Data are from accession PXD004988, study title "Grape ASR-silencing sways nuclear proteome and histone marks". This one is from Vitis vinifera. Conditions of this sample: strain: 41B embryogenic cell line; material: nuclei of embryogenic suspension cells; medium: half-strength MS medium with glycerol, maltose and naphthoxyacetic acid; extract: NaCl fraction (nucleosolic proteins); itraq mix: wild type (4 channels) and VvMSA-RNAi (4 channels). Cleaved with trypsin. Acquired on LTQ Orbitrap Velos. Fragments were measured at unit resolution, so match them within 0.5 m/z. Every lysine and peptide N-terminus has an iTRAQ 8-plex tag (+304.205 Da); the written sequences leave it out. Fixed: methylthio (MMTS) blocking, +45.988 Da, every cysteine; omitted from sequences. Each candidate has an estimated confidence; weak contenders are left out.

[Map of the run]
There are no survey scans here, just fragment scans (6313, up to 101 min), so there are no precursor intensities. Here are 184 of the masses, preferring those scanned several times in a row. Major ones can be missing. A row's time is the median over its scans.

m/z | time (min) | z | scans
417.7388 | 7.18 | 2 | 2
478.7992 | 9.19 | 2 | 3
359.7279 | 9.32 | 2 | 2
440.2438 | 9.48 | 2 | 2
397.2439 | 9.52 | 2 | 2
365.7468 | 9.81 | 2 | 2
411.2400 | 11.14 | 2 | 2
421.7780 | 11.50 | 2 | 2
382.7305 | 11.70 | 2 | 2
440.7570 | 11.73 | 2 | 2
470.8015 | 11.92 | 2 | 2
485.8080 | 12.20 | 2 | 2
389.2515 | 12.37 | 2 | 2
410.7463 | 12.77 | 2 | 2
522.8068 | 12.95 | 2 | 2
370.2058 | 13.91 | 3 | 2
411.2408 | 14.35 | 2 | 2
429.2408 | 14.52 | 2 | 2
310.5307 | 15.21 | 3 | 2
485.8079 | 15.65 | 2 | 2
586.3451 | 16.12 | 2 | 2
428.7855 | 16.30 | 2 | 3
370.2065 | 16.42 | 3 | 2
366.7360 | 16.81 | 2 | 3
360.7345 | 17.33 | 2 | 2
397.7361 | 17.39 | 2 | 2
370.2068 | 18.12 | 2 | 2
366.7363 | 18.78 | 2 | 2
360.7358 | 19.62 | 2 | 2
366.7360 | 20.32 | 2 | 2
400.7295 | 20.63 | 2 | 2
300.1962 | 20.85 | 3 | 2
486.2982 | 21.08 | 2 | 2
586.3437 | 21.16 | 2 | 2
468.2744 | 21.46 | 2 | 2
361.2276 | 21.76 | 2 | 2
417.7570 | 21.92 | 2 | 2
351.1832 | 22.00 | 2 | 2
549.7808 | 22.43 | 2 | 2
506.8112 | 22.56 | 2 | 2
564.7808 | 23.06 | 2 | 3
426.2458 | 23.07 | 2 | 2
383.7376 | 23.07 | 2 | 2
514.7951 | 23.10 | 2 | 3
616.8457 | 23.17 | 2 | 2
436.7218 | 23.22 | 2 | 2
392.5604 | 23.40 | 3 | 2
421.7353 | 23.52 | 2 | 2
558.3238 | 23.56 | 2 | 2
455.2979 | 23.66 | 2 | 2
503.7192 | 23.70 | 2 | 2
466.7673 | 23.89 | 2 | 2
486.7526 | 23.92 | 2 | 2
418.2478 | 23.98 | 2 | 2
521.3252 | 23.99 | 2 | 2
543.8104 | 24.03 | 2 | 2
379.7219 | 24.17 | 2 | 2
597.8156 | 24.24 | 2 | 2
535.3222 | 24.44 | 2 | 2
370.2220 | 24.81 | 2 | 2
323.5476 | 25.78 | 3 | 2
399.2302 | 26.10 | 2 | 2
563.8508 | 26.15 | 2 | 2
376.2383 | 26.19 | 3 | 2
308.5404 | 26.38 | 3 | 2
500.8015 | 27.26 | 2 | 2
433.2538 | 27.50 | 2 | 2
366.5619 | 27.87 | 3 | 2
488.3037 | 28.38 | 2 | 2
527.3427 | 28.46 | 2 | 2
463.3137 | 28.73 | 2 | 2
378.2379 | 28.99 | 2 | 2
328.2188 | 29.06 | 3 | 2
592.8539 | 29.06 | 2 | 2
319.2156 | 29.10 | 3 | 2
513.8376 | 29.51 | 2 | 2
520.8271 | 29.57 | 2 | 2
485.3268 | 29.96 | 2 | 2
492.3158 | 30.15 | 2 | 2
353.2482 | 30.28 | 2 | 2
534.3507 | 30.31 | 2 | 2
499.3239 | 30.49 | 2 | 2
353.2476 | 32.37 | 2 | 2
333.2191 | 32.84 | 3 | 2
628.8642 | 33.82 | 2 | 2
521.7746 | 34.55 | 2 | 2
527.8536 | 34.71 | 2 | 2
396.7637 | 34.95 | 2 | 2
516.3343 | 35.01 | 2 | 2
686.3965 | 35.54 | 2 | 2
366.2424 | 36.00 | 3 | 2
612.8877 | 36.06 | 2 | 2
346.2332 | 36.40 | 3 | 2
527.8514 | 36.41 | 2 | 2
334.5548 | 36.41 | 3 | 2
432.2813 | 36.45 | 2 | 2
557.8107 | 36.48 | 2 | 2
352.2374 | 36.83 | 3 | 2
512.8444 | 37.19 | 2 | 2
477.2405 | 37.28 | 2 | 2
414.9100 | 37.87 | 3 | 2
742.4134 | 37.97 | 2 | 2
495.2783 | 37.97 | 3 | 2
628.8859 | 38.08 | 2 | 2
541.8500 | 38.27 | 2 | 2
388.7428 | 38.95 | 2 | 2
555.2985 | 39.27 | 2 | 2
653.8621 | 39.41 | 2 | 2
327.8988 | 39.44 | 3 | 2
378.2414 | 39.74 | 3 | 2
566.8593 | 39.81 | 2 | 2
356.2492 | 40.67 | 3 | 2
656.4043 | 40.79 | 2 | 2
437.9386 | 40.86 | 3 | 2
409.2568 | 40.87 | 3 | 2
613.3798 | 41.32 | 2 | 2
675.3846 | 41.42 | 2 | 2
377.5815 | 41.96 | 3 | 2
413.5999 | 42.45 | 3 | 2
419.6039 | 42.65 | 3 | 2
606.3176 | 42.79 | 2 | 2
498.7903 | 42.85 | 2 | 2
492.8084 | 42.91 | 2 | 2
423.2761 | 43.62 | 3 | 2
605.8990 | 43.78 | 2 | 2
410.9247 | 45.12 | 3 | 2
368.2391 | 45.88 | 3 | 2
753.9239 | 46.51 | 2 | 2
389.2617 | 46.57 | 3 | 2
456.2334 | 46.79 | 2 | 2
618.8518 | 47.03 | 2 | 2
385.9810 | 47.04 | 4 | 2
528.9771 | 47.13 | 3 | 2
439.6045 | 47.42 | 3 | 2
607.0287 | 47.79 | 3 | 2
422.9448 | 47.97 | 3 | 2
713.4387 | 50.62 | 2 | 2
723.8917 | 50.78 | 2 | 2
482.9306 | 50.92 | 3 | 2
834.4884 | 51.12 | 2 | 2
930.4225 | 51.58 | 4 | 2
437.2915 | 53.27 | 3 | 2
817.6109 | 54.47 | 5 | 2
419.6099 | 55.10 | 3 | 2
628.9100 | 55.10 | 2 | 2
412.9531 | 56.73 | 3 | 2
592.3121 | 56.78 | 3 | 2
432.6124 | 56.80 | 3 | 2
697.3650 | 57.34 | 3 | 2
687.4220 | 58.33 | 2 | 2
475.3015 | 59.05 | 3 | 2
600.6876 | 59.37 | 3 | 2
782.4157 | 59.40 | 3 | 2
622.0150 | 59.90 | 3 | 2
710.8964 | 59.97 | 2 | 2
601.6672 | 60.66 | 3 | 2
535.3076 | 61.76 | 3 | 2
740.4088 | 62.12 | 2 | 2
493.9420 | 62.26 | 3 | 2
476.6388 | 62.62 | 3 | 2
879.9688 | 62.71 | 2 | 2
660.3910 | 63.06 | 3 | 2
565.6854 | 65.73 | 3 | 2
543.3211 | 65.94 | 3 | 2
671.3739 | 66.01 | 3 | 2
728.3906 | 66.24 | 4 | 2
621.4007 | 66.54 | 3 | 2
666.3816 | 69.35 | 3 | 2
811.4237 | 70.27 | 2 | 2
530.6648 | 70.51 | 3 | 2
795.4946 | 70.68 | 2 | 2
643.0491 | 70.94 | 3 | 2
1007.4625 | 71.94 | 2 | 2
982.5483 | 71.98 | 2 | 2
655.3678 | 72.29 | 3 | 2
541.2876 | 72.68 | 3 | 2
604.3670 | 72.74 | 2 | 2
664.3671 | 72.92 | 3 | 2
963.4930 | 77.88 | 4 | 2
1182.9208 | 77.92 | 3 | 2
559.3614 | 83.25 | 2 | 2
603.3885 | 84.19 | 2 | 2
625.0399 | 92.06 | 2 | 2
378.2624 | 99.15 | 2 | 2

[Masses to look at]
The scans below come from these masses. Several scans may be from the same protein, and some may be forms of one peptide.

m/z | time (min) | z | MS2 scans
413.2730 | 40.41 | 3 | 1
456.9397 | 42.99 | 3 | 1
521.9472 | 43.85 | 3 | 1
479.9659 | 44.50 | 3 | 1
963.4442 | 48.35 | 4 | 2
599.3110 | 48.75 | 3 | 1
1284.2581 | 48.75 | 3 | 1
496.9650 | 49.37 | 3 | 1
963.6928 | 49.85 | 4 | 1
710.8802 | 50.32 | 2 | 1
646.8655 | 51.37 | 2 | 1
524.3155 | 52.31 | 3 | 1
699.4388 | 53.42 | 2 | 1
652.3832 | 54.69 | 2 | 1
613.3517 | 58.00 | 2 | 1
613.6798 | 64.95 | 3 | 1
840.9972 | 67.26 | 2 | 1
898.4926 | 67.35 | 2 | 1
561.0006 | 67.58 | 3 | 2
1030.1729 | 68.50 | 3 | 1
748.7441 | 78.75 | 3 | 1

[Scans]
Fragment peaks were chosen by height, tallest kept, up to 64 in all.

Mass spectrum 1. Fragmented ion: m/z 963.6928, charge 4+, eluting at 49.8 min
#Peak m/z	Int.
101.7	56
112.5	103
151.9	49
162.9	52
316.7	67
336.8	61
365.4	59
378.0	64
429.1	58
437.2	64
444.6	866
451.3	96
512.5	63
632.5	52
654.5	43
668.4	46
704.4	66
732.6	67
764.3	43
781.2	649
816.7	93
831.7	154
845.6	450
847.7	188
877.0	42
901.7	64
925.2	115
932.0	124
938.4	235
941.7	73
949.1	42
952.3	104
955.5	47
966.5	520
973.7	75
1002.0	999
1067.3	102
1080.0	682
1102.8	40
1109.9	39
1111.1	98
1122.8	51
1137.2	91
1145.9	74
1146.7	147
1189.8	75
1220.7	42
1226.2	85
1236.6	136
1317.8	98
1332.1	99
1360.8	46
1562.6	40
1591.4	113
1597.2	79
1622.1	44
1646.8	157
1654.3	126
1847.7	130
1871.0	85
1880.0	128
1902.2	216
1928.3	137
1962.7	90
Assigned peaks:
| m/z | ion |
|---|---|
| 654.5 | b3 |
| 764.3 | y21+++ |
| 781.2 | y12++ or b11++ |
| 816.7 | y13++ |
| 845.6 | y14++ |
| 925.2 | b14++ |
| 938.4 | y16++ |
| 966.5 | y17++ |
| 1002.0 | y18++ |
| 1080.0 | y20++ |
| 1109.9 | b19++ |
| 1146.7 | y8-NH3 |
| 1220.7 | y9 |
| 1317.8 | y10-H2O |
| 1360.8 | b9 |
Best candidate: DYANNEN[Deamidated]SFSNMGVAGGQGAPEDGEGGKPSER with an M+1 precursor
Probability: 0.30
Close rivals: DYANN[Deamidated]ENSFSNMGVAGGQGAPEDGEGGKPSER with an M+1 precursor - 0.20; DYAN[Deamidated]NENSFSNMGVAGGQGAPEDGEGGKPSER with an M+1 precursor - 0.20; DYANNENSFSN[Deamidated]MGVAGGQGAPEDGEGGKPSER with an M+1 precursor - 0.10; another sequence or form - 0.20
Source protein: RGG repeats nuclear RNA binding protein B (RGGB_1, A0A438IF22), if the peptide is right

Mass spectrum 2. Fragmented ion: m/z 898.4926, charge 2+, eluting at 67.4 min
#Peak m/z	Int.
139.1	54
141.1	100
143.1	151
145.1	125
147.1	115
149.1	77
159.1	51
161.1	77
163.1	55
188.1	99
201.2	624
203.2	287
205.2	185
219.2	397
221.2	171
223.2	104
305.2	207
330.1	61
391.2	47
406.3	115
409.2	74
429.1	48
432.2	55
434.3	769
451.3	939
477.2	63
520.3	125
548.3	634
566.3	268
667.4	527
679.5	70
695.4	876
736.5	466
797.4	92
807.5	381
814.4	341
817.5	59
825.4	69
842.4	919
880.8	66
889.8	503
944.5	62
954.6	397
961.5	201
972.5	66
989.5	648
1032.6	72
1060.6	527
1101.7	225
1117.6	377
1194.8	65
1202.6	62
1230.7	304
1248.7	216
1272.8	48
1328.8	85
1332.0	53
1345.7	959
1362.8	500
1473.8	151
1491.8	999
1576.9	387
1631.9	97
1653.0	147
Assigned peaks:
| m/z | ion |
|---|---|
| 406.3 | a1 |
| 434.3 | b1 |
| 451.3 | y1 |
| 520.3 | a2 |
| 548.3 | b2 |
| 566.3 | y2 |
| 667.4 | a3 |
| 679.5 | y3 |
| 695.4 | b3 |
| 736.5 | y4 |
| 807.5 | y5 |
| 814.4 | a4 |
| 825.4 | b4-NH3 |
| 842.4 | b4 |
| 889.8 | parent-H2O++ |
| 954.6 | y6 |
| 961.5 | a5 |
| 972.5 | b5-NH3 |
| 989.5 | b5 |
| 1032.6 | a6 |
| 1060.6 | b6 |
| 1101.7 | y7 |
| 1117.6 | b7 |
| 1202.6 | a8 |
| 1230.7 | b8 |
| 1248.7 | y8 |
| 1328.8 | b9-NH3 |
| 1345.7 | b9 |
| 1362.8 | y9 |
Best candidate: ENFFFAGIDK
Probability: 0.99
Close rivals: none
Source protein: 3-hydroxyacyl-[acyl-carrier-protein] dehydratase (VIT_00s0357g00020, D7TRA9)

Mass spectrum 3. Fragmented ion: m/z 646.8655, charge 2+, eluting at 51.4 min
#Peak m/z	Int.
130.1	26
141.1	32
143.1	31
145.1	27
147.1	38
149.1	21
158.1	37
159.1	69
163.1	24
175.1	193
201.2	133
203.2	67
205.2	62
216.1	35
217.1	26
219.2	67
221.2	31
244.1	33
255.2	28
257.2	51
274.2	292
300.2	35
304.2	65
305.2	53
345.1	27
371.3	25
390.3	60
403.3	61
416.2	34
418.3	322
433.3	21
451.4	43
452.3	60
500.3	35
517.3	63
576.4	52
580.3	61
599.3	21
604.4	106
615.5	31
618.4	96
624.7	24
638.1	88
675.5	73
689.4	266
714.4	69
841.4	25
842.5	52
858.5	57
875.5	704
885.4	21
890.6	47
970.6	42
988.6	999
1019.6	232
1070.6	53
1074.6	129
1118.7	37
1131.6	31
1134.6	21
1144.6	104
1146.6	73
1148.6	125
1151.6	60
Assigned peaks:
| m/z | ion |
|---|---|
| 158.1 | y1-NH3 |
| 159.1 | immonium W |
| 175.1 | y1 |
| 257.2 | y2-NH3 |
| 274.2 | y2 |
| 390.3 | a1 |
| 403.3 | y3 |
| 418.3 | b1 |
| 500.3 | y4-NH3 |
| 517.3 | y4 |
| 576.4 | a2 |
| 604.4 | b2 |
| 618.4 | y5 |
| 638.1 | parent-H2O++ |
| 675.5 | b3 |
| 689.4 | y6 |
| 858.5 | y7-NH3 |
| 875.5 | y7 |
| 890.6 | b5 |
| 1019.6 | b6 |
| 1118.7 | b7 |
Best candidate: LWATNEVR
Probability: 0.99
Close rivals: none
Source protein: 60S ribosomal protein L18a (VitviT2T_030301, A0ABY9E290)

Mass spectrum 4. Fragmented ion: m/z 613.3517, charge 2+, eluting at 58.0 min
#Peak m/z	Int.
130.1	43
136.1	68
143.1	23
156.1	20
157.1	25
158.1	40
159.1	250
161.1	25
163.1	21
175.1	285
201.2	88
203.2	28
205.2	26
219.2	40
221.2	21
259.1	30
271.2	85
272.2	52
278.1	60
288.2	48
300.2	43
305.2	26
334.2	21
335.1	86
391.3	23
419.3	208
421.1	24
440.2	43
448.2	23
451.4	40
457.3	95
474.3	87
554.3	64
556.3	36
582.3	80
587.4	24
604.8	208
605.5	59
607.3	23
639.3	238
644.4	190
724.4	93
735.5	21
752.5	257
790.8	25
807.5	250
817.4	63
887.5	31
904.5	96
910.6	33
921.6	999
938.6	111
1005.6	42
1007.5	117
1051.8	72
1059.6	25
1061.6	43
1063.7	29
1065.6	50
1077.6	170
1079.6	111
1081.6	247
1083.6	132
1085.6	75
Assigned peaks:
| m/z | ion |
|---|---|
| 136.1 | immonium Y |
| 157.1 | y1-H2O |
| 158.1 | y1-NH3 |
| 159.1 | immonium W |
| 175.1 | y1 |
| 271.2 | y2-NH3 |
| 288.2 | y2 |
| 391.3 | a1 |
| 419.3 | b1 |
| 457.3 | y3-NH3 |
| 474.3 | y3 |
| 554.3 | a2 |
| 582.3 | b2 |
| 587.4 | y4 |
| 639.3 | b3 |
| 644.4 | y5 |
| 724.4 | a4 |
| 735.5 | b4-NH3 |
| 752.5 | b4 |
| 807.5 | y6 |
| 910.6 | a5 |
| 921.6 | b5-NH3 |
| 938.6 | b5 |
| 1051.8 | b6 |
Best candidate: NYGIWLR
Probability: 0.98
Close rivals: none
Source protein: 60S ribosomal protein L18a (VitviT2T_030301, A0ABY9E290)

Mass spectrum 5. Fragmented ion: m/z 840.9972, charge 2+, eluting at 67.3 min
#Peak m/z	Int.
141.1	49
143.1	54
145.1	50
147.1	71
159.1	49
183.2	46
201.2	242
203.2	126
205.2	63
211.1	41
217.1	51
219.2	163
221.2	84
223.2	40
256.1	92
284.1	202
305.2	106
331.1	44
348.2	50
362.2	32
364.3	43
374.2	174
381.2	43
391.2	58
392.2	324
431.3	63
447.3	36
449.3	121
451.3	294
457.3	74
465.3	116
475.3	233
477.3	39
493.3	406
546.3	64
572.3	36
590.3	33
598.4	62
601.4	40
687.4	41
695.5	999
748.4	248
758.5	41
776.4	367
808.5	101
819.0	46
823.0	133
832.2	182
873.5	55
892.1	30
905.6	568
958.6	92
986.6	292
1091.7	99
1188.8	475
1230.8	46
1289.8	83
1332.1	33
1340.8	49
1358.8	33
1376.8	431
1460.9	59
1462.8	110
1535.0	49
Assigned peaks:
| m/z | ion |
|---|---|
| 159.1 | immonium W |
| 364.3 | a1 |
| 392.2 | b1 |
| 451.3 | y1 |
| 465.3 | a2 |
| 475.3 | b2-H2O |
| 493.3 | b2 |
| 546.3 | y6++ |
| 572.3 | b3-H2O |
| 590.3 | b3 |
| 598.4 | y2 |
| 695.5 | y3 |
| 748.4 | a4 |
| 758.5 | b4-H2O |
| 776.4 | b4 |
| 808.5 | y4 |
| 832.2 | parent-H2O++ |
| 873.5 | b5 |
| 905.6 | y5 |
| 958.6 | a6 |
| 986.6 | b6 |
| 1091.7 | y6 |
| 1188.8 | y7 |
| 1230.8 | b8 |
| 1289.8 | y8 |
Best candidate: STPWPLPFK
Probability: 0.99
Close rivals: none
Source protein: 30S ribosomal protein S31, mitochondrial (Os09g0528100_1, A0A438I9P0)

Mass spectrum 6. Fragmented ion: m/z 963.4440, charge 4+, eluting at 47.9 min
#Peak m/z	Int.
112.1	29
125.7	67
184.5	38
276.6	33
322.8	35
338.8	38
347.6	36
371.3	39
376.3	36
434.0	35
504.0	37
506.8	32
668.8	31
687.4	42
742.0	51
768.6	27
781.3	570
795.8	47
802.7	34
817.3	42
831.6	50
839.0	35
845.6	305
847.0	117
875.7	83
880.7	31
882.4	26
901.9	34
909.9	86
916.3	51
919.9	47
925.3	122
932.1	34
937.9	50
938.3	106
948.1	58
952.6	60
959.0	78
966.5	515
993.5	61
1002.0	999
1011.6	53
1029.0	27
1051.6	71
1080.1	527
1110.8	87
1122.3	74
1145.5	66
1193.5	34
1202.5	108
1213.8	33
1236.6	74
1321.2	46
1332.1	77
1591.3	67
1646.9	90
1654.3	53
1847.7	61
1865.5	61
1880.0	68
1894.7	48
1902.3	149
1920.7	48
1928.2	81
Assigned peaks:
| m/z | ion |
|---|---|
| 768.6 | b4 |
| 781.3 | y12++ or b11++ |
| 845.6 | y14++ |
| 847.0 | b12++ |
| 875.7 | b13++ |
| 882.4 | b5 |
| 909.9 | y15++ |
| 925.3 | b14++ |
| 938.3 | y16++ |
| 966.5 | y17++ |
| 1002.0 | y18++ |
| 1011.6 | b6 |
| 1051.6 | y19++ |
| 1080.1 | y20++ |
| 1202.5 | y22++ |
Best candidate: DYANNEN[Deamidated]SFSNMGVAGGQGAPEDGEGGKPSER
Probability: 0.75
Close rivals: DYANNENSFSN[Deamidated]MGVAGGQGAPEDGEGGKPSER - 0.15; another sequence or form - 0.10
The fragments leave the site open.
Source protein: RGG repeats nuclear RNA binding protein B (RGGB_1, A0A438IF22)

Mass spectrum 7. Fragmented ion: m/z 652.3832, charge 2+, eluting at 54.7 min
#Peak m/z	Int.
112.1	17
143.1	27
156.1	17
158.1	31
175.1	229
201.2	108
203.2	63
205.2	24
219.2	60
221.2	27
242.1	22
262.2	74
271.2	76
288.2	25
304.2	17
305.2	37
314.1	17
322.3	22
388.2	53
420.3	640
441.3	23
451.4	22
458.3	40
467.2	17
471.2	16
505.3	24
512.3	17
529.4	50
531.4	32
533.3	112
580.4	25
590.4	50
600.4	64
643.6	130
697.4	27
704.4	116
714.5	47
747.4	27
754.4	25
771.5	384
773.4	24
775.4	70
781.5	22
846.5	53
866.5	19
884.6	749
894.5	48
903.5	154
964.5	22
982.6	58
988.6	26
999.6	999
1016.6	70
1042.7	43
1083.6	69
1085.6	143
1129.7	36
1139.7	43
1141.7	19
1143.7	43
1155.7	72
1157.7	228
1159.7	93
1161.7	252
Assigned peaks:
| m/z | ion |
|---|---|
| 158.1 | y1-NH3 |
| 175.1 | y1 |
| 271.2 | y2-NH3 |
| 288.2 | y2 |
| 420.3 | b1 |
| 441.3 | y4-NH3 |
| 458.3 | y4 |
| 505.3 | a2 |
| 512.3 | y5-NH3 |
| 529.4 | y5 |
| 533.3 | b2 |
| 590.4 | b3 |
| 600.4 | y6 |
| 643.6 | parent-H2O++ |
| 697.4 | y7-NH3 |
| 704.4 | b4 |
| 714.5 | y7 |
| 747.4 | a5 |
| 754.4 | y8-NH3 |
| 771.5 | y8 |
| 775.4 | b5 |
| 846.5 | b6 |
| 866.5 | y9-H2O |
| 884.6 | y9 |
| 903.5 | b7 |
| 988.6 | a8 |
| 999.6 | b8-NH3 |
| 1016.6 | b8 |
| 1129.7 | b9 |
Best candidate: DIGNAAGLLR
Probability: 0.99
Close rivals: none
Source protein: Peroxidase (VitviT2T_028453, A0ABY9DV16)

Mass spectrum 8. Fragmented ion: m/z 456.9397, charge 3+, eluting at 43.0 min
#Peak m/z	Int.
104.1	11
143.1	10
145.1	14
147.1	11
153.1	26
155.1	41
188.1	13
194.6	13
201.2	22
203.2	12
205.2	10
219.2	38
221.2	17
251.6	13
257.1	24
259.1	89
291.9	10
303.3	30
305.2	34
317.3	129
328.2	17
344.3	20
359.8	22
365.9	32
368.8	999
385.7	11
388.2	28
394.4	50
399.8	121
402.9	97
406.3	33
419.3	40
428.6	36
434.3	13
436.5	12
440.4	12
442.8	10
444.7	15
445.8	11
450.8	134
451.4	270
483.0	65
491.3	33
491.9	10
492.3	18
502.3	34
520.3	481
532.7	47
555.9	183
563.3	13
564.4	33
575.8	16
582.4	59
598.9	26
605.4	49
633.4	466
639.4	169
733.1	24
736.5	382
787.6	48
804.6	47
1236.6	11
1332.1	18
Assigned peaks:
| m/z | ion |
|---|---|
| 104.1 | immonium M |
| 317.3 | b3++ |
| 359.8 | y4-H2O++ |
| 365.9 | b4++ |
| 368.8 | y4++ |
| 394.4 | b5++ |
| 406.3 | b1 |
| 450.8 | b6-H2O++ |
| 451.4 | y1 |
| 502.3 | b2-H2O |
| 520.3 | b2 |
| 564.4 | y2-H2O |
| 582.4 | y2 |
| 605.4 | a3 |
| 633.4 | b3 |
| 639.4 | y3 |
| 736.5 | y4 |
| 787.6 | b5 |
Best candidate: TNIPGMK
Probability: 0.99
Close rivals: none
Source protein: RRM domain-containing protein (VitviT2T_024202, A0ABY9DHR1)

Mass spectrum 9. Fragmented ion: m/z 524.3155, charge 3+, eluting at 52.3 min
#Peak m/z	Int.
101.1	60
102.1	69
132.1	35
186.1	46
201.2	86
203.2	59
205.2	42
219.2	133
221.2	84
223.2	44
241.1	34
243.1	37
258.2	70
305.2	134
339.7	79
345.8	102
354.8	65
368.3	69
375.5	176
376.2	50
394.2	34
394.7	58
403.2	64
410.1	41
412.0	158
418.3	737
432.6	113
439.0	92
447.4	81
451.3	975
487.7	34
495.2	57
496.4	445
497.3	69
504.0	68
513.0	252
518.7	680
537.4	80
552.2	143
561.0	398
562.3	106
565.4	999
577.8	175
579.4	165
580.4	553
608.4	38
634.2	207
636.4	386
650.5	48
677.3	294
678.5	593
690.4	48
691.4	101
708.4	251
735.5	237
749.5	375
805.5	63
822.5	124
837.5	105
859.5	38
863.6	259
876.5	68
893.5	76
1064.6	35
Assigned peaks:
| m/z | ion |
|---|---|
| 354.8 | y3++ |
| 375.5 | b4++ |
| 412.0 | y4++ |
| 418.3 | b1 |
| 432.6 | b5++ |
| 447.4 | y5++ |
| 451.3 | y1 |
| 496.4 | b6++ |
| 504.0 | y6++ |
| 518.7 | parent-H2O+++ |
| 537.4 | a2 |
| 561.0 | b7++ |
| 562.3 | y2-H2O |
| 565.4 | b2 |
| 577.8 | y7++ |
| 580.4 | y2 |
| 650.5 | a3 |
| 678.5 | b3 |
| 690.4 | y3-H2O |
| 691.4 | y3-NH3 |
| 708.4 | y3 |
| 749.5 | b4 |
| 805.5 | y4-NH3 |
| 822.5 | y4 |
| 863.6 | b5 |
| 876.5 | y5-NH3 |
| 893.5 | y5 |
Best candidate: LFIANQEK
Probability: 0.99
Close rivals: none
Source protein: Clathrin light chain (VitviT2T_018943, A0ABY9CZ89)

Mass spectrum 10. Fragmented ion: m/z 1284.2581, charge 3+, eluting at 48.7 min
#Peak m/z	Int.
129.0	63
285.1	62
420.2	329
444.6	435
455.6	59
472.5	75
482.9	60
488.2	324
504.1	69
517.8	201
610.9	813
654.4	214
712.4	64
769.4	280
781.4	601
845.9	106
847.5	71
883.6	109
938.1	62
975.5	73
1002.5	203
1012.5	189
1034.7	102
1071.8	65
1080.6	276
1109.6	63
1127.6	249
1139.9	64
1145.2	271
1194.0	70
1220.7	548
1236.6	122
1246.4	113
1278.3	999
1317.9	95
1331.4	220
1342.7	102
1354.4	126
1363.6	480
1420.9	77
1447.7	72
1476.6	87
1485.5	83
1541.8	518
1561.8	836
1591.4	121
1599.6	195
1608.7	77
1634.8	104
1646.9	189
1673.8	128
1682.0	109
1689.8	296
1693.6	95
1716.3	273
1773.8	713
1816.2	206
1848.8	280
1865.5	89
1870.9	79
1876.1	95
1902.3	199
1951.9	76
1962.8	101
Assigned peaks:
| m/z | ion |
|---|---|
| 420.2 | b1 |
| 488.2 | y4 |
| 517.8 | y7++ |
| 610.9 | y9++ |
| 654.4 | b3 |
| 769.4 | b4 |
| 781.4 | y12++ or b11++ |
| 938.1 | y16++ |
| 1002.5 | y18++ |
| 1012.5 | b6 |
| 1034.7 | y7 |
| 1109.6 | b7-NH3 |
| 1220.7 | y9 |
| 1246.4 | y23++ |
| 1278.3 | parent-H2O+++ |
| 1363.6 | y25++ |
| 1541.8 | y28++ |
| 1561.8 | y12 |
| 1599.6 | y29++ |
| 1634.8 | y30++ |
| 1689.8 | y14 |
| 1716.3 | y31++ |
| 1848.8 | b14 |
Best candidate: DYAN[Deamidated]NENSFSNMGVAGGQGAPEDGEGGKPSER
Probability: 0.95
Close rivals: none
Source protein: RGG repeats nuclear RNA binding protein B (RGGB_1, A0A438IF22)

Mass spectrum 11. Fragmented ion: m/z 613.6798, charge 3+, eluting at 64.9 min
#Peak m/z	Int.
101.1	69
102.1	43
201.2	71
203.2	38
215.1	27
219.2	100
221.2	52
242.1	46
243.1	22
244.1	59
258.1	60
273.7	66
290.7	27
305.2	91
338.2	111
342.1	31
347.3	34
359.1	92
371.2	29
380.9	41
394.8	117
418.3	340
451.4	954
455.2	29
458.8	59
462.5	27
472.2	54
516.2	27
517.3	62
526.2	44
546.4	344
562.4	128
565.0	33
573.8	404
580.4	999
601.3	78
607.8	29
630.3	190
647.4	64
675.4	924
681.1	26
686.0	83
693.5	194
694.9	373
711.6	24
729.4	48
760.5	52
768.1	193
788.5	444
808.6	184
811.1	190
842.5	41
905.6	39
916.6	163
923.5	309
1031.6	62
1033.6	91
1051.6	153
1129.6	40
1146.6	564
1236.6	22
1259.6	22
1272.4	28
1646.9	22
Assigned peaks:
| m/z | ion |
|---|---|
| 290.7 | y2++ |
| 338.2 | b3++ or y3-H2O++ |
| 347.3 | y3++ |
| 394.8 | b4++ |
| 418.3 | b1 |
| 451.4 | y1 |
| 458.8 | b5++ |
| 462.5 | y5++ |
| 517.3 | y6-H2O++ |
| 526.2 | y6++ |
| 546.4 | b2 |
| 562.4 | y2-H2O |
| 565.0 | b7-H2O++ |
| 573.8 | b7++ |
| 580.4 | y2 |
| 607.8 | parent-H2O+++ |
| 630.3 | b8++ |
| 675.4 | b3 |
| 686.0 | b9-H2O++ |
| 693.5 | y3 |
| 694.9 | b9++ |
| 711.6 | y9++ |
| 760.5 | a4 |
| 788.5 | b4 |
| 808.6 | y4 |
| 905.6 | y5-H2O |
| 916.6 | b5 |
| 923.5 | y5 |
| 1031.6 | b6 |
| 1033.6 | y6-H2O |
| 1051.6 | y6 |
| 1129.6 | b7-NH3 |
| 1146.6 | b7 |
| 1259.6 | b8 |
Best candidate: LQEIQDDLEK
Probability: 0.99
Close rivals: none
Source protein: NAP1-related protein 2 (NRP2_0, A0A438I190)

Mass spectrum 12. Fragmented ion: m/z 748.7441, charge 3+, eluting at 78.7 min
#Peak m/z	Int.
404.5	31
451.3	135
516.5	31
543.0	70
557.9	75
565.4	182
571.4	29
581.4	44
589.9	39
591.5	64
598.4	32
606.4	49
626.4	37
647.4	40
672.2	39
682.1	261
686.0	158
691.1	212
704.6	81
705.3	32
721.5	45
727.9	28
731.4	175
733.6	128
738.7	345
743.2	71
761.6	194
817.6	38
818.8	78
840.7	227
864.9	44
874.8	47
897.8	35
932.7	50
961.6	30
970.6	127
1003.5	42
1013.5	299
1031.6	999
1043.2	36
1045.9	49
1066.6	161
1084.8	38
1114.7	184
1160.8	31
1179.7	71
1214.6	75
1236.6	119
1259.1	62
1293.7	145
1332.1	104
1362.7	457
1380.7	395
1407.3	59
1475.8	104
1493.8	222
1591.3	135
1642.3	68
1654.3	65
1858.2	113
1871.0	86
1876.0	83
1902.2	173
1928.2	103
Assigned peaks:
| m/z | ion |
|---|---|
| 404.5 | b1 |
| 451.3 | y1 |
| 516.5 | b7++ |
| 565.4 | y2 |
| 589.9 | b8++ |
| 598.4 | y7-H2O++ |
| 647.4 | b9++ |
| 682.1 | b10-H2O++ |
| 691.1 | b10++ |
| 705.3 | y9-H2O++ |
| 738.7 | b11-H2O++ |
| 817.6 | b5 |
| 840.7 | b12++ |
| 932.7 | b6 |
| 1013.5 | b7-H2O |
| 1031.6 | b7 |
| 1066.6 | y6 |
| 1293.7 | b9 |
| 1362.7 | b10-H2O |
| 1380.7 | b10 |
| 1475.8 | b11-H2O |
| 1493.8 | b11 |
Best candidate: VQEGVDVFDSIWNK
Probability: 0.99
Close rivals: none
Source protein: CCR4-NOT transcription complex subunit 3 (Cnot3_0, A0A438JKS8)

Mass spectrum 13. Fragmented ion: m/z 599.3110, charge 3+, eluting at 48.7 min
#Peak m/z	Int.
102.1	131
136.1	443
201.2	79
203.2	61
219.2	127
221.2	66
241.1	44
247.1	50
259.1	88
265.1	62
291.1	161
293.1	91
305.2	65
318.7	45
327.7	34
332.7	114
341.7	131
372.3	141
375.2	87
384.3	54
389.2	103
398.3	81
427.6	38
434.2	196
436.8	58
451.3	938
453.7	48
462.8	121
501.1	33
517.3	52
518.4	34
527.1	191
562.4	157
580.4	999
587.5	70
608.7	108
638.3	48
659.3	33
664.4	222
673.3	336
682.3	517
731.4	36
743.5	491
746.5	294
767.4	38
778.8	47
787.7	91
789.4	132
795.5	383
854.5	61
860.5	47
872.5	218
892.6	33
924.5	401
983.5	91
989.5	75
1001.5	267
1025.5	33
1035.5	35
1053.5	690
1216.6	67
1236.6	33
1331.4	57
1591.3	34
Assigned peaks:
| m/z | ion |
|---|---|
| 136.1 | immonium Y |
| 291.1 | b2++ or y2++ |
| 341.7 | b3++ |
| 372.3 | y3++ |
| 389.2 | b4-H2O++ |
| 398.3 | b4++ |
| 434.2 | b1 |
| 436.8 | y4++ |
| 451.3 | y1 |
| 453.7 | b5-H2O++ |
| 462.8 | b5++ |
| 527.1 | b6++ |
| 562.4 | y2-H2O |
| 580.4 | y2 |
| 608.7 | y7++ or b7++ |
| 664.4 | b3-H2O or b8-H2O++ |
| 673.3 | b8++ |
| 682.3 | b3 |
| 743.5 | y3 |
| 795.5 | b4 |
| 854.5 | y4-H2O |
| 872.5 | y4 |
| 924.5 | b5 |
| 983.5 | y5-H2O |
| 1001.5 | y5 |
| 1035.5 | b6-H2O |
| 1053.5 | b6 |
| 1216.6 | b7 |
Best candidate: EM[Oxidation]TLEEYEK
Probability: 0.98
Close rivals: none
Source protein: RGG repeats nuclear RNA binding protein B (RGGB_1, A0A438IF22)

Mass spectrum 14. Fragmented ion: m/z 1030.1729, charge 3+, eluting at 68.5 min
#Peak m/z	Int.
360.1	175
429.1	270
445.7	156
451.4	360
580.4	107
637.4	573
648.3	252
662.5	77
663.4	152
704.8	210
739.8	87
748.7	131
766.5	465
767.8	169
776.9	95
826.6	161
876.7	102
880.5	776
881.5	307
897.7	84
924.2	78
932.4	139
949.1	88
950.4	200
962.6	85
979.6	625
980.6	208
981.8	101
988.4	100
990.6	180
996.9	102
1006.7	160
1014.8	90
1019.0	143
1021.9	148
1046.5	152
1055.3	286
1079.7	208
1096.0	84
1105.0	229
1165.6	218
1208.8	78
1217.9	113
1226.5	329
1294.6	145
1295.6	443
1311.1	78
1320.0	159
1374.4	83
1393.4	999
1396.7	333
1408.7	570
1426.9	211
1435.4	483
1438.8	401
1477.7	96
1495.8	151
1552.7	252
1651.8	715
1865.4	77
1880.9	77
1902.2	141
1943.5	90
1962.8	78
Assigned peaks:
| m/z | ion |
|---|---|
| 451.4 | y1 |
| 580.4 | y2 |
| 637.4 | y3 |
| 648.3 | b9++ |
| 663.4 | b3 |
| 748.7 | b11++ |
| 766.5 | y4 |
| 776.9 | b12++ |
| 826.6 | b13++ |
| 880.5 | y5 |
| 881.5 | y5 isotope |
| 897.7 | y14++ |
| 932.4 | b6-H2O or b15-H2O++ |
| 950.4 | b6 |
| 979.6 | y6 |
| 980.6 | y6 isotope |
| 996.9 | b16-H2O++ |
| 1046.5 | b17-H2O++ |
| 1055.3 | b17++ |
| 1096.0 | b18-H2O++ |
| 1105.0 | b18++ |
| 1217.9 | b20-H2O++ |
| 1226.5 | b20++ |
| 1295.6 | b9 |
| 1320.0 | b22++ |
| 1408.7 | b10 |
| 1477.7 | b11-H2O |
| 1495.8 | b11 |
| 1552.7 | b12 |
| 1651.8 | b13 |
Best candidate: GN[Deamidated]WGTETDELSGVTEEVVNEGEK
Probability: 0.90
Close rivals: none
Source protein: RGG repeats nuclear RNA binding protein B (RGGB_1, A0A438IF22)

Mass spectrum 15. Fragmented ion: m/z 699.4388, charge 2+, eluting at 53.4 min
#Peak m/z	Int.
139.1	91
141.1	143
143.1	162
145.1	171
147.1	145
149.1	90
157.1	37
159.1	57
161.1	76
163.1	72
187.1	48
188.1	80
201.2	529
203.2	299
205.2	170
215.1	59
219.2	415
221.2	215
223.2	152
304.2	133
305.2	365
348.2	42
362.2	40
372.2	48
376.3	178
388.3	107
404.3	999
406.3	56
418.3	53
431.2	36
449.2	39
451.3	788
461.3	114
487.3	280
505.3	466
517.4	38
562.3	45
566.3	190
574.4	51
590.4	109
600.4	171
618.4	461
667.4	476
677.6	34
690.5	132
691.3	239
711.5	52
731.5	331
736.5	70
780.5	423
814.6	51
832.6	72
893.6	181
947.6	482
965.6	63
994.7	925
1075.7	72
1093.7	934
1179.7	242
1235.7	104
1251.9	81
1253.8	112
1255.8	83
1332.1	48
Assigned peaks:
| m/z | ion |
|---|---|
| 376.3 | a1 |
| 404.3 | b1 |
| 451.3 | y1 |
| 487.3 | b2-H2O |
| 505.3 | b2 |
| 566.3 | y2 |
| 590.4 | a3 |
| 600.4 | b3-H2O |
| 618.4 | b3 |
| 667.4 | y3 |
| 690.5 | parent-H2O++ |
| 731.5 | b4 |
| 780.5 | y4 |
| 814.6 | b5-H2O |
| 832.6 | b5 |
| 893.6 | y5 |
| 947.6 | b6 |
| 994.7 | y6 |
Best candidate: VTILTDK
Probability: 0.99
Close rivals: none
Source protein: RRM domain-containing protein (VitviT2T_024202, A0ABY9DHR1)

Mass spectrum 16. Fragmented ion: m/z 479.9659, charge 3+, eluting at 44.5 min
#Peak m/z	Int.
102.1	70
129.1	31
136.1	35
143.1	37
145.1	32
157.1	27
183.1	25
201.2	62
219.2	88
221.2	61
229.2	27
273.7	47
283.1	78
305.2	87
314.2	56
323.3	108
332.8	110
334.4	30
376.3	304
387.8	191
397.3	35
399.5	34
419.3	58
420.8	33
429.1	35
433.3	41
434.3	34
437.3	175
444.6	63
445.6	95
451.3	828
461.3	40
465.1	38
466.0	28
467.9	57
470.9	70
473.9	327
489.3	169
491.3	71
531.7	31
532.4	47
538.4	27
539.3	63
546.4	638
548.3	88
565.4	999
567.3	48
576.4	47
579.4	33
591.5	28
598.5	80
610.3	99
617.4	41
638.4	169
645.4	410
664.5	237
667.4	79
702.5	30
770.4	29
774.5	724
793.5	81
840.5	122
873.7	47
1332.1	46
Assigned peaks:
| m/z | ion |
|---|---|
| 323.3 | b4++ |
| 332.8 | y3++ |
| 376.3 | b1 |
| 387.8 | b5++ |
| 397.3 | y4++ |
| 433.3 | y1-H2O |
| 437.3 | b6++ |
| 451.3 | y1 |
| 473.9 | parent-H2O+++ |
| 489.3 | b2 |
| 546.4 | b3 |
| 548.3 | y2-NH3 |
| 565.4 | y2 |
| 645.4 | b4 |
| 664.5 | y3 |
| 774.5 | b5 |
| 793.5 | y4 |
| 873.7 | b6 |
Best candidate: AIGVEVNK
Probability: 0.99
Close rivals: none
Source protein: 60S ribosomal protein L21-1 (RPL21A_6, A0A438HAF2)

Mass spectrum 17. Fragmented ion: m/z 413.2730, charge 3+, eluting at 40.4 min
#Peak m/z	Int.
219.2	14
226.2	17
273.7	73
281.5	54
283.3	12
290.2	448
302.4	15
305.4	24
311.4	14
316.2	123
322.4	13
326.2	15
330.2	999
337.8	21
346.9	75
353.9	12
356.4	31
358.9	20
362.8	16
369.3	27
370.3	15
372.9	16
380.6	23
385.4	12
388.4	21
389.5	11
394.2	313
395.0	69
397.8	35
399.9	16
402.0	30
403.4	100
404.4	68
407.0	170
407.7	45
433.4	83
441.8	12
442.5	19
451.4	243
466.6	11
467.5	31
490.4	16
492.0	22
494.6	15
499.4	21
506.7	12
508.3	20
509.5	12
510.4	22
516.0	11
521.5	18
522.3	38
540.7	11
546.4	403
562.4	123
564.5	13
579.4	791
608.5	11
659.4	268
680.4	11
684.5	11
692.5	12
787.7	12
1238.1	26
Assigned peaks:
| m/z | ion |
|---|---|
| 273.7 | b3++ |
| 290.2 | y3++ |
| 330.2 | b4++ |
| 337.8 | y4-H2O++ |
| 346.9 | y4++ |
| 394.2 | b6++ |
| 403.4 | y5++ |
| 433.4 | b2 |
| 451.4 | y1 |
| 522.3 | y2 |
| 546.4 | b3 |
| 562.4 | y3-NH3 |
| 579.4 | y3 |
| 659.4 | b4 |
| 692.5 | y4 |
Best candidate: AGLLGAK
Probability: 0.85
Close rivals: another sequence or form - 0.15
Source protein: Integrase catalytic domain-containing protein (VITISV_025518, A5BCQ9)

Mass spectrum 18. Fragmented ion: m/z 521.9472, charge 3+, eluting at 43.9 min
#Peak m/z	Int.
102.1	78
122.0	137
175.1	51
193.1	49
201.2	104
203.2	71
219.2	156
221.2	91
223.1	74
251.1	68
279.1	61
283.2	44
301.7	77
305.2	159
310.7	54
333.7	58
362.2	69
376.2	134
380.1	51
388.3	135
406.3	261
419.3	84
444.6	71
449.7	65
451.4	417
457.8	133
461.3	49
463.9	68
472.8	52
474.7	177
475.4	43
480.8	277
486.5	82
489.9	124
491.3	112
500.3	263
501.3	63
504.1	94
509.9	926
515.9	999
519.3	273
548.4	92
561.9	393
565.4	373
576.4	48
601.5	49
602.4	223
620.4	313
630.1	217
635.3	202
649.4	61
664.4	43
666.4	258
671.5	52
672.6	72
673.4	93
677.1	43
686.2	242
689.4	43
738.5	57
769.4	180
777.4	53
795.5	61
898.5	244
Assigned peaks:
| m/z | ion |
|---|---|
| 283.2 | y2++ |
| 333.7 | y3++ |
| 376.2 | b4-H2O++ |
| 406.3 | b1 |
| 449.7 | b5++ |
| 451.4 | y1 |
| 472.8 | y5++ |
| 491.3 | a2 or b6-H2O++ |
| 500.3 | b6++ |
| 515.9 | parent-H2O+++ |
| 519.3 | b2 |
| 548.4 | b7-H2O++ or y2-NH3 |
| 565.4 | y2 |
| 602.4 | b3-H2O |
| 620.4 | b3 |
| 649.4 | y3-NH3 |
| 666.4 | y3 |
| 769.4 | b4 |
| 777.4 | y4-H2O |
| 795.5 | y4 |
| 898.5 | b5 |
Best candidate: TITCETNK
Probability: 0.98
Close rivals: none
Source protein: Clathrin light chain (VitviT2T_018943, A0ABY9CZ89)

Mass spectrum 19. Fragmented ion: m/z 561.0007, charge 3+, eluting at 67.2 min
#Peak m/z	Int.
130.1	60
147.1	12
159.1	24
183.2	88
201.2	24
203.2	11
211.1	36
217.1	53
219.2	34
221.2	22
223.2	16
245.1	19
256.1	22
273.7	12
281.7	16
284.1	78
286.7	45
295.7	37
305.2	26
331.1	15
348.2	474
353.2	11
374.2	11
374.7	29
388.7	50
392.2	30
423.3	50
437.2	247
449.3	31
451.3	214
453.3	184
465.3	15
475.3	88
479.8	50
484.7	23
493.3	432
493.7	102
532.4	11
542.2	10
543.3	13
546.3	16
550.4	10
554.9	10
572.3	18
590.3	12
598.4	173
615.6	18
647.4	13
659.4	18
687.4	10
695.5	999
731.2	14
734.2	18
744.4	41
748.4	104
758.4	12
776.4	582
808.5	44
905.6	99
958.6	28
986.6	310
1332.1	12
Same neutral mass as scan 5, at another charge and at about the same time. The peaks in common include that scan's b3, b4, b6, y1, y2, y3, y4 and y5.
Assigned peaks:
| m/z | ion |
|---|---|
| 159.1 | immonium W |
| 295.7 | b3++ |
| 348.2 | y3++ |
| 388.7 | b4++ |
| 392.2 | b1 |
| 437.2 | b5++ |
| 451.3 | y1 |
| 453.3 | y5++ |
| 475.3 | b2-H2O |
| 484.7 | b6-H2O++ |
| 493.3 | b2 |
| 493.7 | b6++ |
| 590.3 | b3 |
| 598.4 | y2 |
| 695.5 | y3 |
| 748.4 | a4 |
| 776.4 | b4 |
| 808.5 | y4 |
| 905.6 | y5 |
| 986.6 | b6 |
Best candidate: STPWPLPFK
Probability: 0.99
Close rivals: none
Source protein: 30S ribosomal protein S31, mitochondrial (Os09g0528100_1, A0A438I9P0)

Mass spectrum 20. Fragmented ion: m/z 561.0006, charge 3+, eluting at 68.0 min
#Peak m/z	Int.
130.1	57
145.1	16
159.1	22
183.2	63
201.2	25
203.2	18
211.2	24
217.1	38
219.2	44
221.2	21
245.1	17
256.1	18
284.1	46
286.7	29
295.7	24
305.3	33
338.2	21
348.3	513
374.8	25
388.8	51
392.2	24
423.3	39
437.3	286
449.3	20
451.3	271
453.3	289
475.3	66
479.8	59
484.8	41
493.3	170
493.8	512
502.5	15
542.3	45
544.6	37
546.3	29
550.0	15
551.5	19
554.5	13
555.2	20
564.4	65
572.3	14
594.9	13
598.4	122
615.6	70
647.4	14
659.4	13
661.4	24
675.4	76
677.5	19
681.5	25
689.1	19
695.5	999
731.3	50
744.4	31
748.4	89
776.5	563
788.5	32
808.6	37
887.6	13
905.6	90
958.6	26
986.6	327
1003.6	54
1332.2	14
Same neutral mass as scan 5, at another charge. Recurring here: scan 5's b4, b6, y1, y2, y3, y4, y5 and y6++.
Assigned peaks:
| m/z | ion |
|---|---|
| 159.1 | immonium W |
| 348.3 | y3++ |
| 388.8 | b4++ |
| 392.2 | b1 |
| 437.3 | b5++ |
| 451.3 | y1 |
| 453.3 | y5++ |
| 475.3 | b2-H2O |
| 484.8 | b6-H2O++ |
| 493.3 | b2 |
| 493.8 | b6++ |
| 542.3 | b7++ |
| 546.3 | y6++ |
| 598.4 | y2 |
| 695.5 | y3 |
| 748.4 | a4 |
| 776.5 | b4 |
| 808.6 | y4 |
| 905.6 | y5 |
| 986.6 | b6 |
Best candidate: STPWPLPFK
Probability: 0.99
Close rivals: none
Source protein: 30S ribosomal protein S31, mitochondrial (Os09g0528100_1, A0A438I9P0)

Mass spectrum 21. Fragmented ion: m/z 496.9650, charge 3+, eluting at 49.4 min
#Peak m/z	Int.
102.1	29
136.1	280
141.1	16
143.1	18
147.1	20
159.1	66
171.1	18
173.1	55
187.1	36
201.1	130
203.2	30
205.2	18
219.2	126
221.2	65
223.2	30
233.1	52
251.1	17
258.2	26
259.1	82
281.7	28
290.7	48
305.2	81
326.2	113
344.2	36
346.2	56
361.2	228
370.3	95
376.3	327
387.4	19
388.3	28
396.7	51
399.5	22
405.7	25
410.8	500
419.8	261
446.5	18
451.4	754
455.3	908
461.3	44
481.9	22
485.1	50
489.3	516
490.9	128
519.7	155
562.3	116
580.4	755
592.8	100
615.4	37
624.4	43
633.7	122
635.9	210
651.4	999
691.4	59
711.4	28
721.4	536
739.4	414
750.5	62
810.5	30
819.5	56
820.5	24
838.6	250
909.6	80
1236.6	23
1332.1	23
Assigned peaks:
| m/z | ion |
|---|---|
| 136.1 | immonium Y |
| 290.7 | y2++ |
| 326.2 | y3++ |
| 361.2 | b4-H2O++ |
| 370.3 | b4++ |
| 376.3 | b1 |
| 451.4 | y1 |
| 455.3 | b6++ |
| 461.3 | a2 |
| 489.3 | b2 |
| 490.9 | parent-H2O+++ |
| 519.7 | b7++ |
| 562.3 | y2-H2O |
| 580.4 | y2 |
| 624.4 | a3 |
| 651.4 | y3 |
| 721.4 | b4-H2O |
| 739.4 | b4 |
| 750.5 | y4 |
| 819.5 | y5-H2O |
| 838.6 | b5 |
| 909.6 | b6 |
Best candidate: ALYSVAEK
Probability: 0.90
Close rivals: none
Source protein: Protein LTV1-like (VitviT2T_027813, A0ABY9DV04)

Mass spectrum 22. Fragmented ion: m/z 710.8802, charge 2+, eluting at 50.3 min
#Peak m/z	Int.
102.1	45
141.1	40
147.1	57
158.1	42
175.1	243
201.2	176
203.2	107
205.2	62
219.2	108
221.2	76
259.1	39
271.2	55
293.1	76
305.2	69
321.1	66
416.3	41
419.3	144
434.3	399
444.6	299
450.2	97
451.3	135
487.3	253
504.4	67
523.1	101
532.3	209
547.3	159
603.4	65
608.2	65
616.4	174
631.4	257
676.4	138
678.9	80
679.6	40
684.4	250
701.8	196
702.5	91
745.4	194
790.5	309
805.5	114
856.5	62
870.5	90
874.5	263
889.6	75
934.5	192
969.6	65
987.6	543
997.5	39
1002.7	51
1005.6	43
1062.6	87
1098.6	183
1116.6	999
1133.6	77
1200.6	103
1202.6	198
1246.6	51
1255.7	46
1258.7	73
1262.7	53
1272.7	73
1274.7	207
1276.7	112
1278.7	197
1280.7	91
Assigned peaks:
| m/z | ion |
|---|---|
| 158.1 | y1-NH3 |
| 175.1 | y1 |
| 271.2 | y2-NH3 |
| 416.3 | y4 |
| 434.3 | b1 |
| 487.3 | y5 |
| 547.3 | b2 |
| 616.4 | y6 |
| 676.4 | b3 |
| 701.8 | parent-H2O++ |
| 745.4 | y7 |
| 805.5 | b4 |
| 856.5 | y8-H2O |
| 874.5 | y8 |
| 934.5 | b5 |
| 969.6 | y9-H2O |
| 987.6 | y9 |
| 1005.6 | b6 |
| 1062.6 | b7 |
| 1116.6 | b8-NH3 |
| 1133.6 | b8 |
| 1246.6 | b9 |
Best candidate: EIEEEAGALR
Probability: 0.99
Close rivals: none
Source protein: RRM domain-containing protein (VitviT2T_024202, A0ABY9DHR1)

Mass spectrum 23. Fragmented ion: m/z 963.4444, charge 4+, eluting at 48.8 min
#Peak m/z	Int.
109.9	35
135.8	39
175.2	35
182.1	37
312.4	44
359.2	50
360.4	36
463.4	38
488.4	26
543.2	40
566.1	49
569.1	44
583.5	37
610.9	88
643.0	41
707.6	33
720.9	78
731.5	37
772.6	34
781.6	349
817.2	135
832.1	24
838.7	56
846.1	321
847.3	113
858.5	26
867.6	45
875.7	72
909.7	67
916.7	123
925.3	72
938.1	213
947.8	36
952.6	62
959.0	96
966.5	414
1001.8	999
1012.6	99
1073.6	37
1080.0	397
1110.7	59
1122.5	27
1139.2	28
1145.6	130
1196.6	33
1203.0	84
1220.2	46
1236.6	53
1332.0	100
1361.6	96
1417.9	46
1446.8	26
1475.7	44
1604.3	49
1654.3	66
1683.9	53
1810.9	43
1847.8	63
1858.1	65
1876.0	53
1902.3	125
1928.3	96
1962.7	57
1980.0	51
Assigned peaks:
| m/z | ion |
|---|---|
| 175.2 | y1 |
| 488.4 | y4 |
| 583.5 | b2 |
| 610.9 | y9++ |
| 781.6 | y12++ or b11++ |
| 817.2 | y13++ |
| 909.7 | y15++ |
| 938.1 | y16++ |
| 959.0 | parent-H2O++++ |
| 966.5 | y17++ |
| 1001.8 | y18++ |
| 1012.6 | b6 |
| 1080.0 | y20++ |
| 1196.6 | b8-NH3 |
| 1203.0 | y22++ |
| 1446.8 | y11-H2O |
| 1475.7 | y27-H2O++ |
Best candidate: DYANN[Deamidated]ENSFSNMGVAGGQGAPEDGEGGKPSER
Probability: 0.45
Close rivals: DYAN[Deamidated]NENSFSNMGVAGGQGAPEDGEGGKPSER - 0.35; DYANNENSFSN[Deamidated]MGVAGGQGAPEDGEGGKPSER - 0.05; another sequence or form - 0.15
Source protein: RGG repeats nuclear RNA binding protein B (RGGB_1, A0A438IF22)

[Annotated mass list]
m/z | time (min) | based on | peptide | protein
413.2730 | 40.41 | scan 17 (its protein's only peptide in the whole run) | AGLLGAK | Integrase catalytic domain-containing protein (A5BCQ9) (rests on one peptide)
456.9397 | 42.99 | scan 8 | TNIPGMK | RRM domain-containing protein (A0ABY9DHR1)
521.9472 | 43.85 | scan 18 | TITCETNK | Clathrin light chain (A0ABY9CZ89)
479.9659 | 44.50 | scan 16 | AIGVEVNK | 60S ribosomal protein L21-1 (A0A438HAF2)
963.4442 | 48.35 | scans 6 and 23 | DYANNEN[Deamidated]SFSNMGVAGGQGAPEDGEGGKPSER (site uncertain) | RGG repeats nuclear RNA binding protein B (A0A438IF22)
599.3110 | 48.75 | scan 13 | EM[Oxidation]TLEEYEK | RGG repeats nuclear RNA binding protein B (A0A438IF22)
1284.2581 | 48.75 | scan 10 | DYAN[Deamidated]NENSFSNMGVAGGQGAPEDGEGGKPSER | RGG repeats nuclear RNA binding protein B (A0A438IF22)
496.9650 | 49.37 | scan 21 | ALYSVAEK | Protein LTV1-like (A0ABY9DV04)
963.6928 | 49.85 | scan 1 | DYANNEN[Deamidated]SFSNMGVAGGQGAPEDGEGGKPSER with an M+1 precursor (only a guess) | RGG repeats nuclear RNA binding protein B (A0A438IF22), if the peptide is right
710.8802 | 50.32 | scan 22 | EIEEEAGALR | RRM domain-containing protein (A0ABY9DHR1)
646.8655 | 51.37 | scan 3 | LWATNEVR | 60S ribosomal protein L18a (A0ABY9E290)
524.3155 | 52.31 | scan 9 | LFIANQEK | Clathrin light chain (A0ABY9CZ89)
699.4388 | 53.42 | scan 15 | VTILTDK | RRM domain-containing protein (A0ABY9DHR1)
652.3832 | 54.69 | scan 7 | DIGNAAGLLR | Peroxidase (A0ABY9DV16)
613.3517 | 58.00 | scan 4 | NYGIWLR | 60S ribosomal protein L18a (A0ABY9E290)
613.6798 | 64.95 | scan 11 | LQEIQDDLEK | NAP1-related protein 2 (A0A438I190)
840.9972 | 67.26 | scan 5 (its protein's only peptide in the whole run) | STPWPLPFK | 30S ribosomal protein S31, mitochondrial (A0A438I9P0) (rests on one peptide)
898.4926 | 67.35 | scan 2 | ENFFFAGIDK | 3-hydroxyacyl-[acyl-carrier-protein] dehydratase (D7TRA9)
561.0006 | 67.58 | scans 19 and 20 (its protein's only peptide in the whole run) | STPWPLPFK | 30S ribosomal protein S31, mitochondrial (A0A438I9P0) (rests on one peptide)
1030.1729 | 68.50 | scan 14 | GN[Deamidated]WGTETDELSGVTEEVVNEGEK | RGG repeats nuclear RNA binding protein B (A0A438IF22)
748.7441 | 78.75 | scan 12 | VQEGVDVFDSIWNK | CCR4-NOT transcription complex subunit 3 (A0A438JKS8)

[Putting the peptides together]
- Scans 3 and 4: 2 peptides of 60S ribosomal protein L18a (VitviT2T_030301, A0ABY9E290). These scans cover residues 31-38 and 76-82 of its 178 residues.
- Scans 6, 10, 13, 14 and 23: 3 peptides of RGG repeats nuclear RNA binding protein B (RGGB_1, A0A438IF22). These scans cover residues 102-133, 185-207 and 241-249 of its 372 residues. Scan 1 may belong here too.
- Scans 8, 15 and 22: 3 peptides of RRM domain-containing protein (VitviT2T_024202, A0ABY9DHR1). These scans cover residues 58-67, 128-134 and 175-181 of its 226 residues.
- Scans 9 and 18: 2 peptides of Clathrin light chain (VitviT2T_018943, A0ABY9CZ89). These scans cover residues 184-191 and 200-207 of its 319 residues.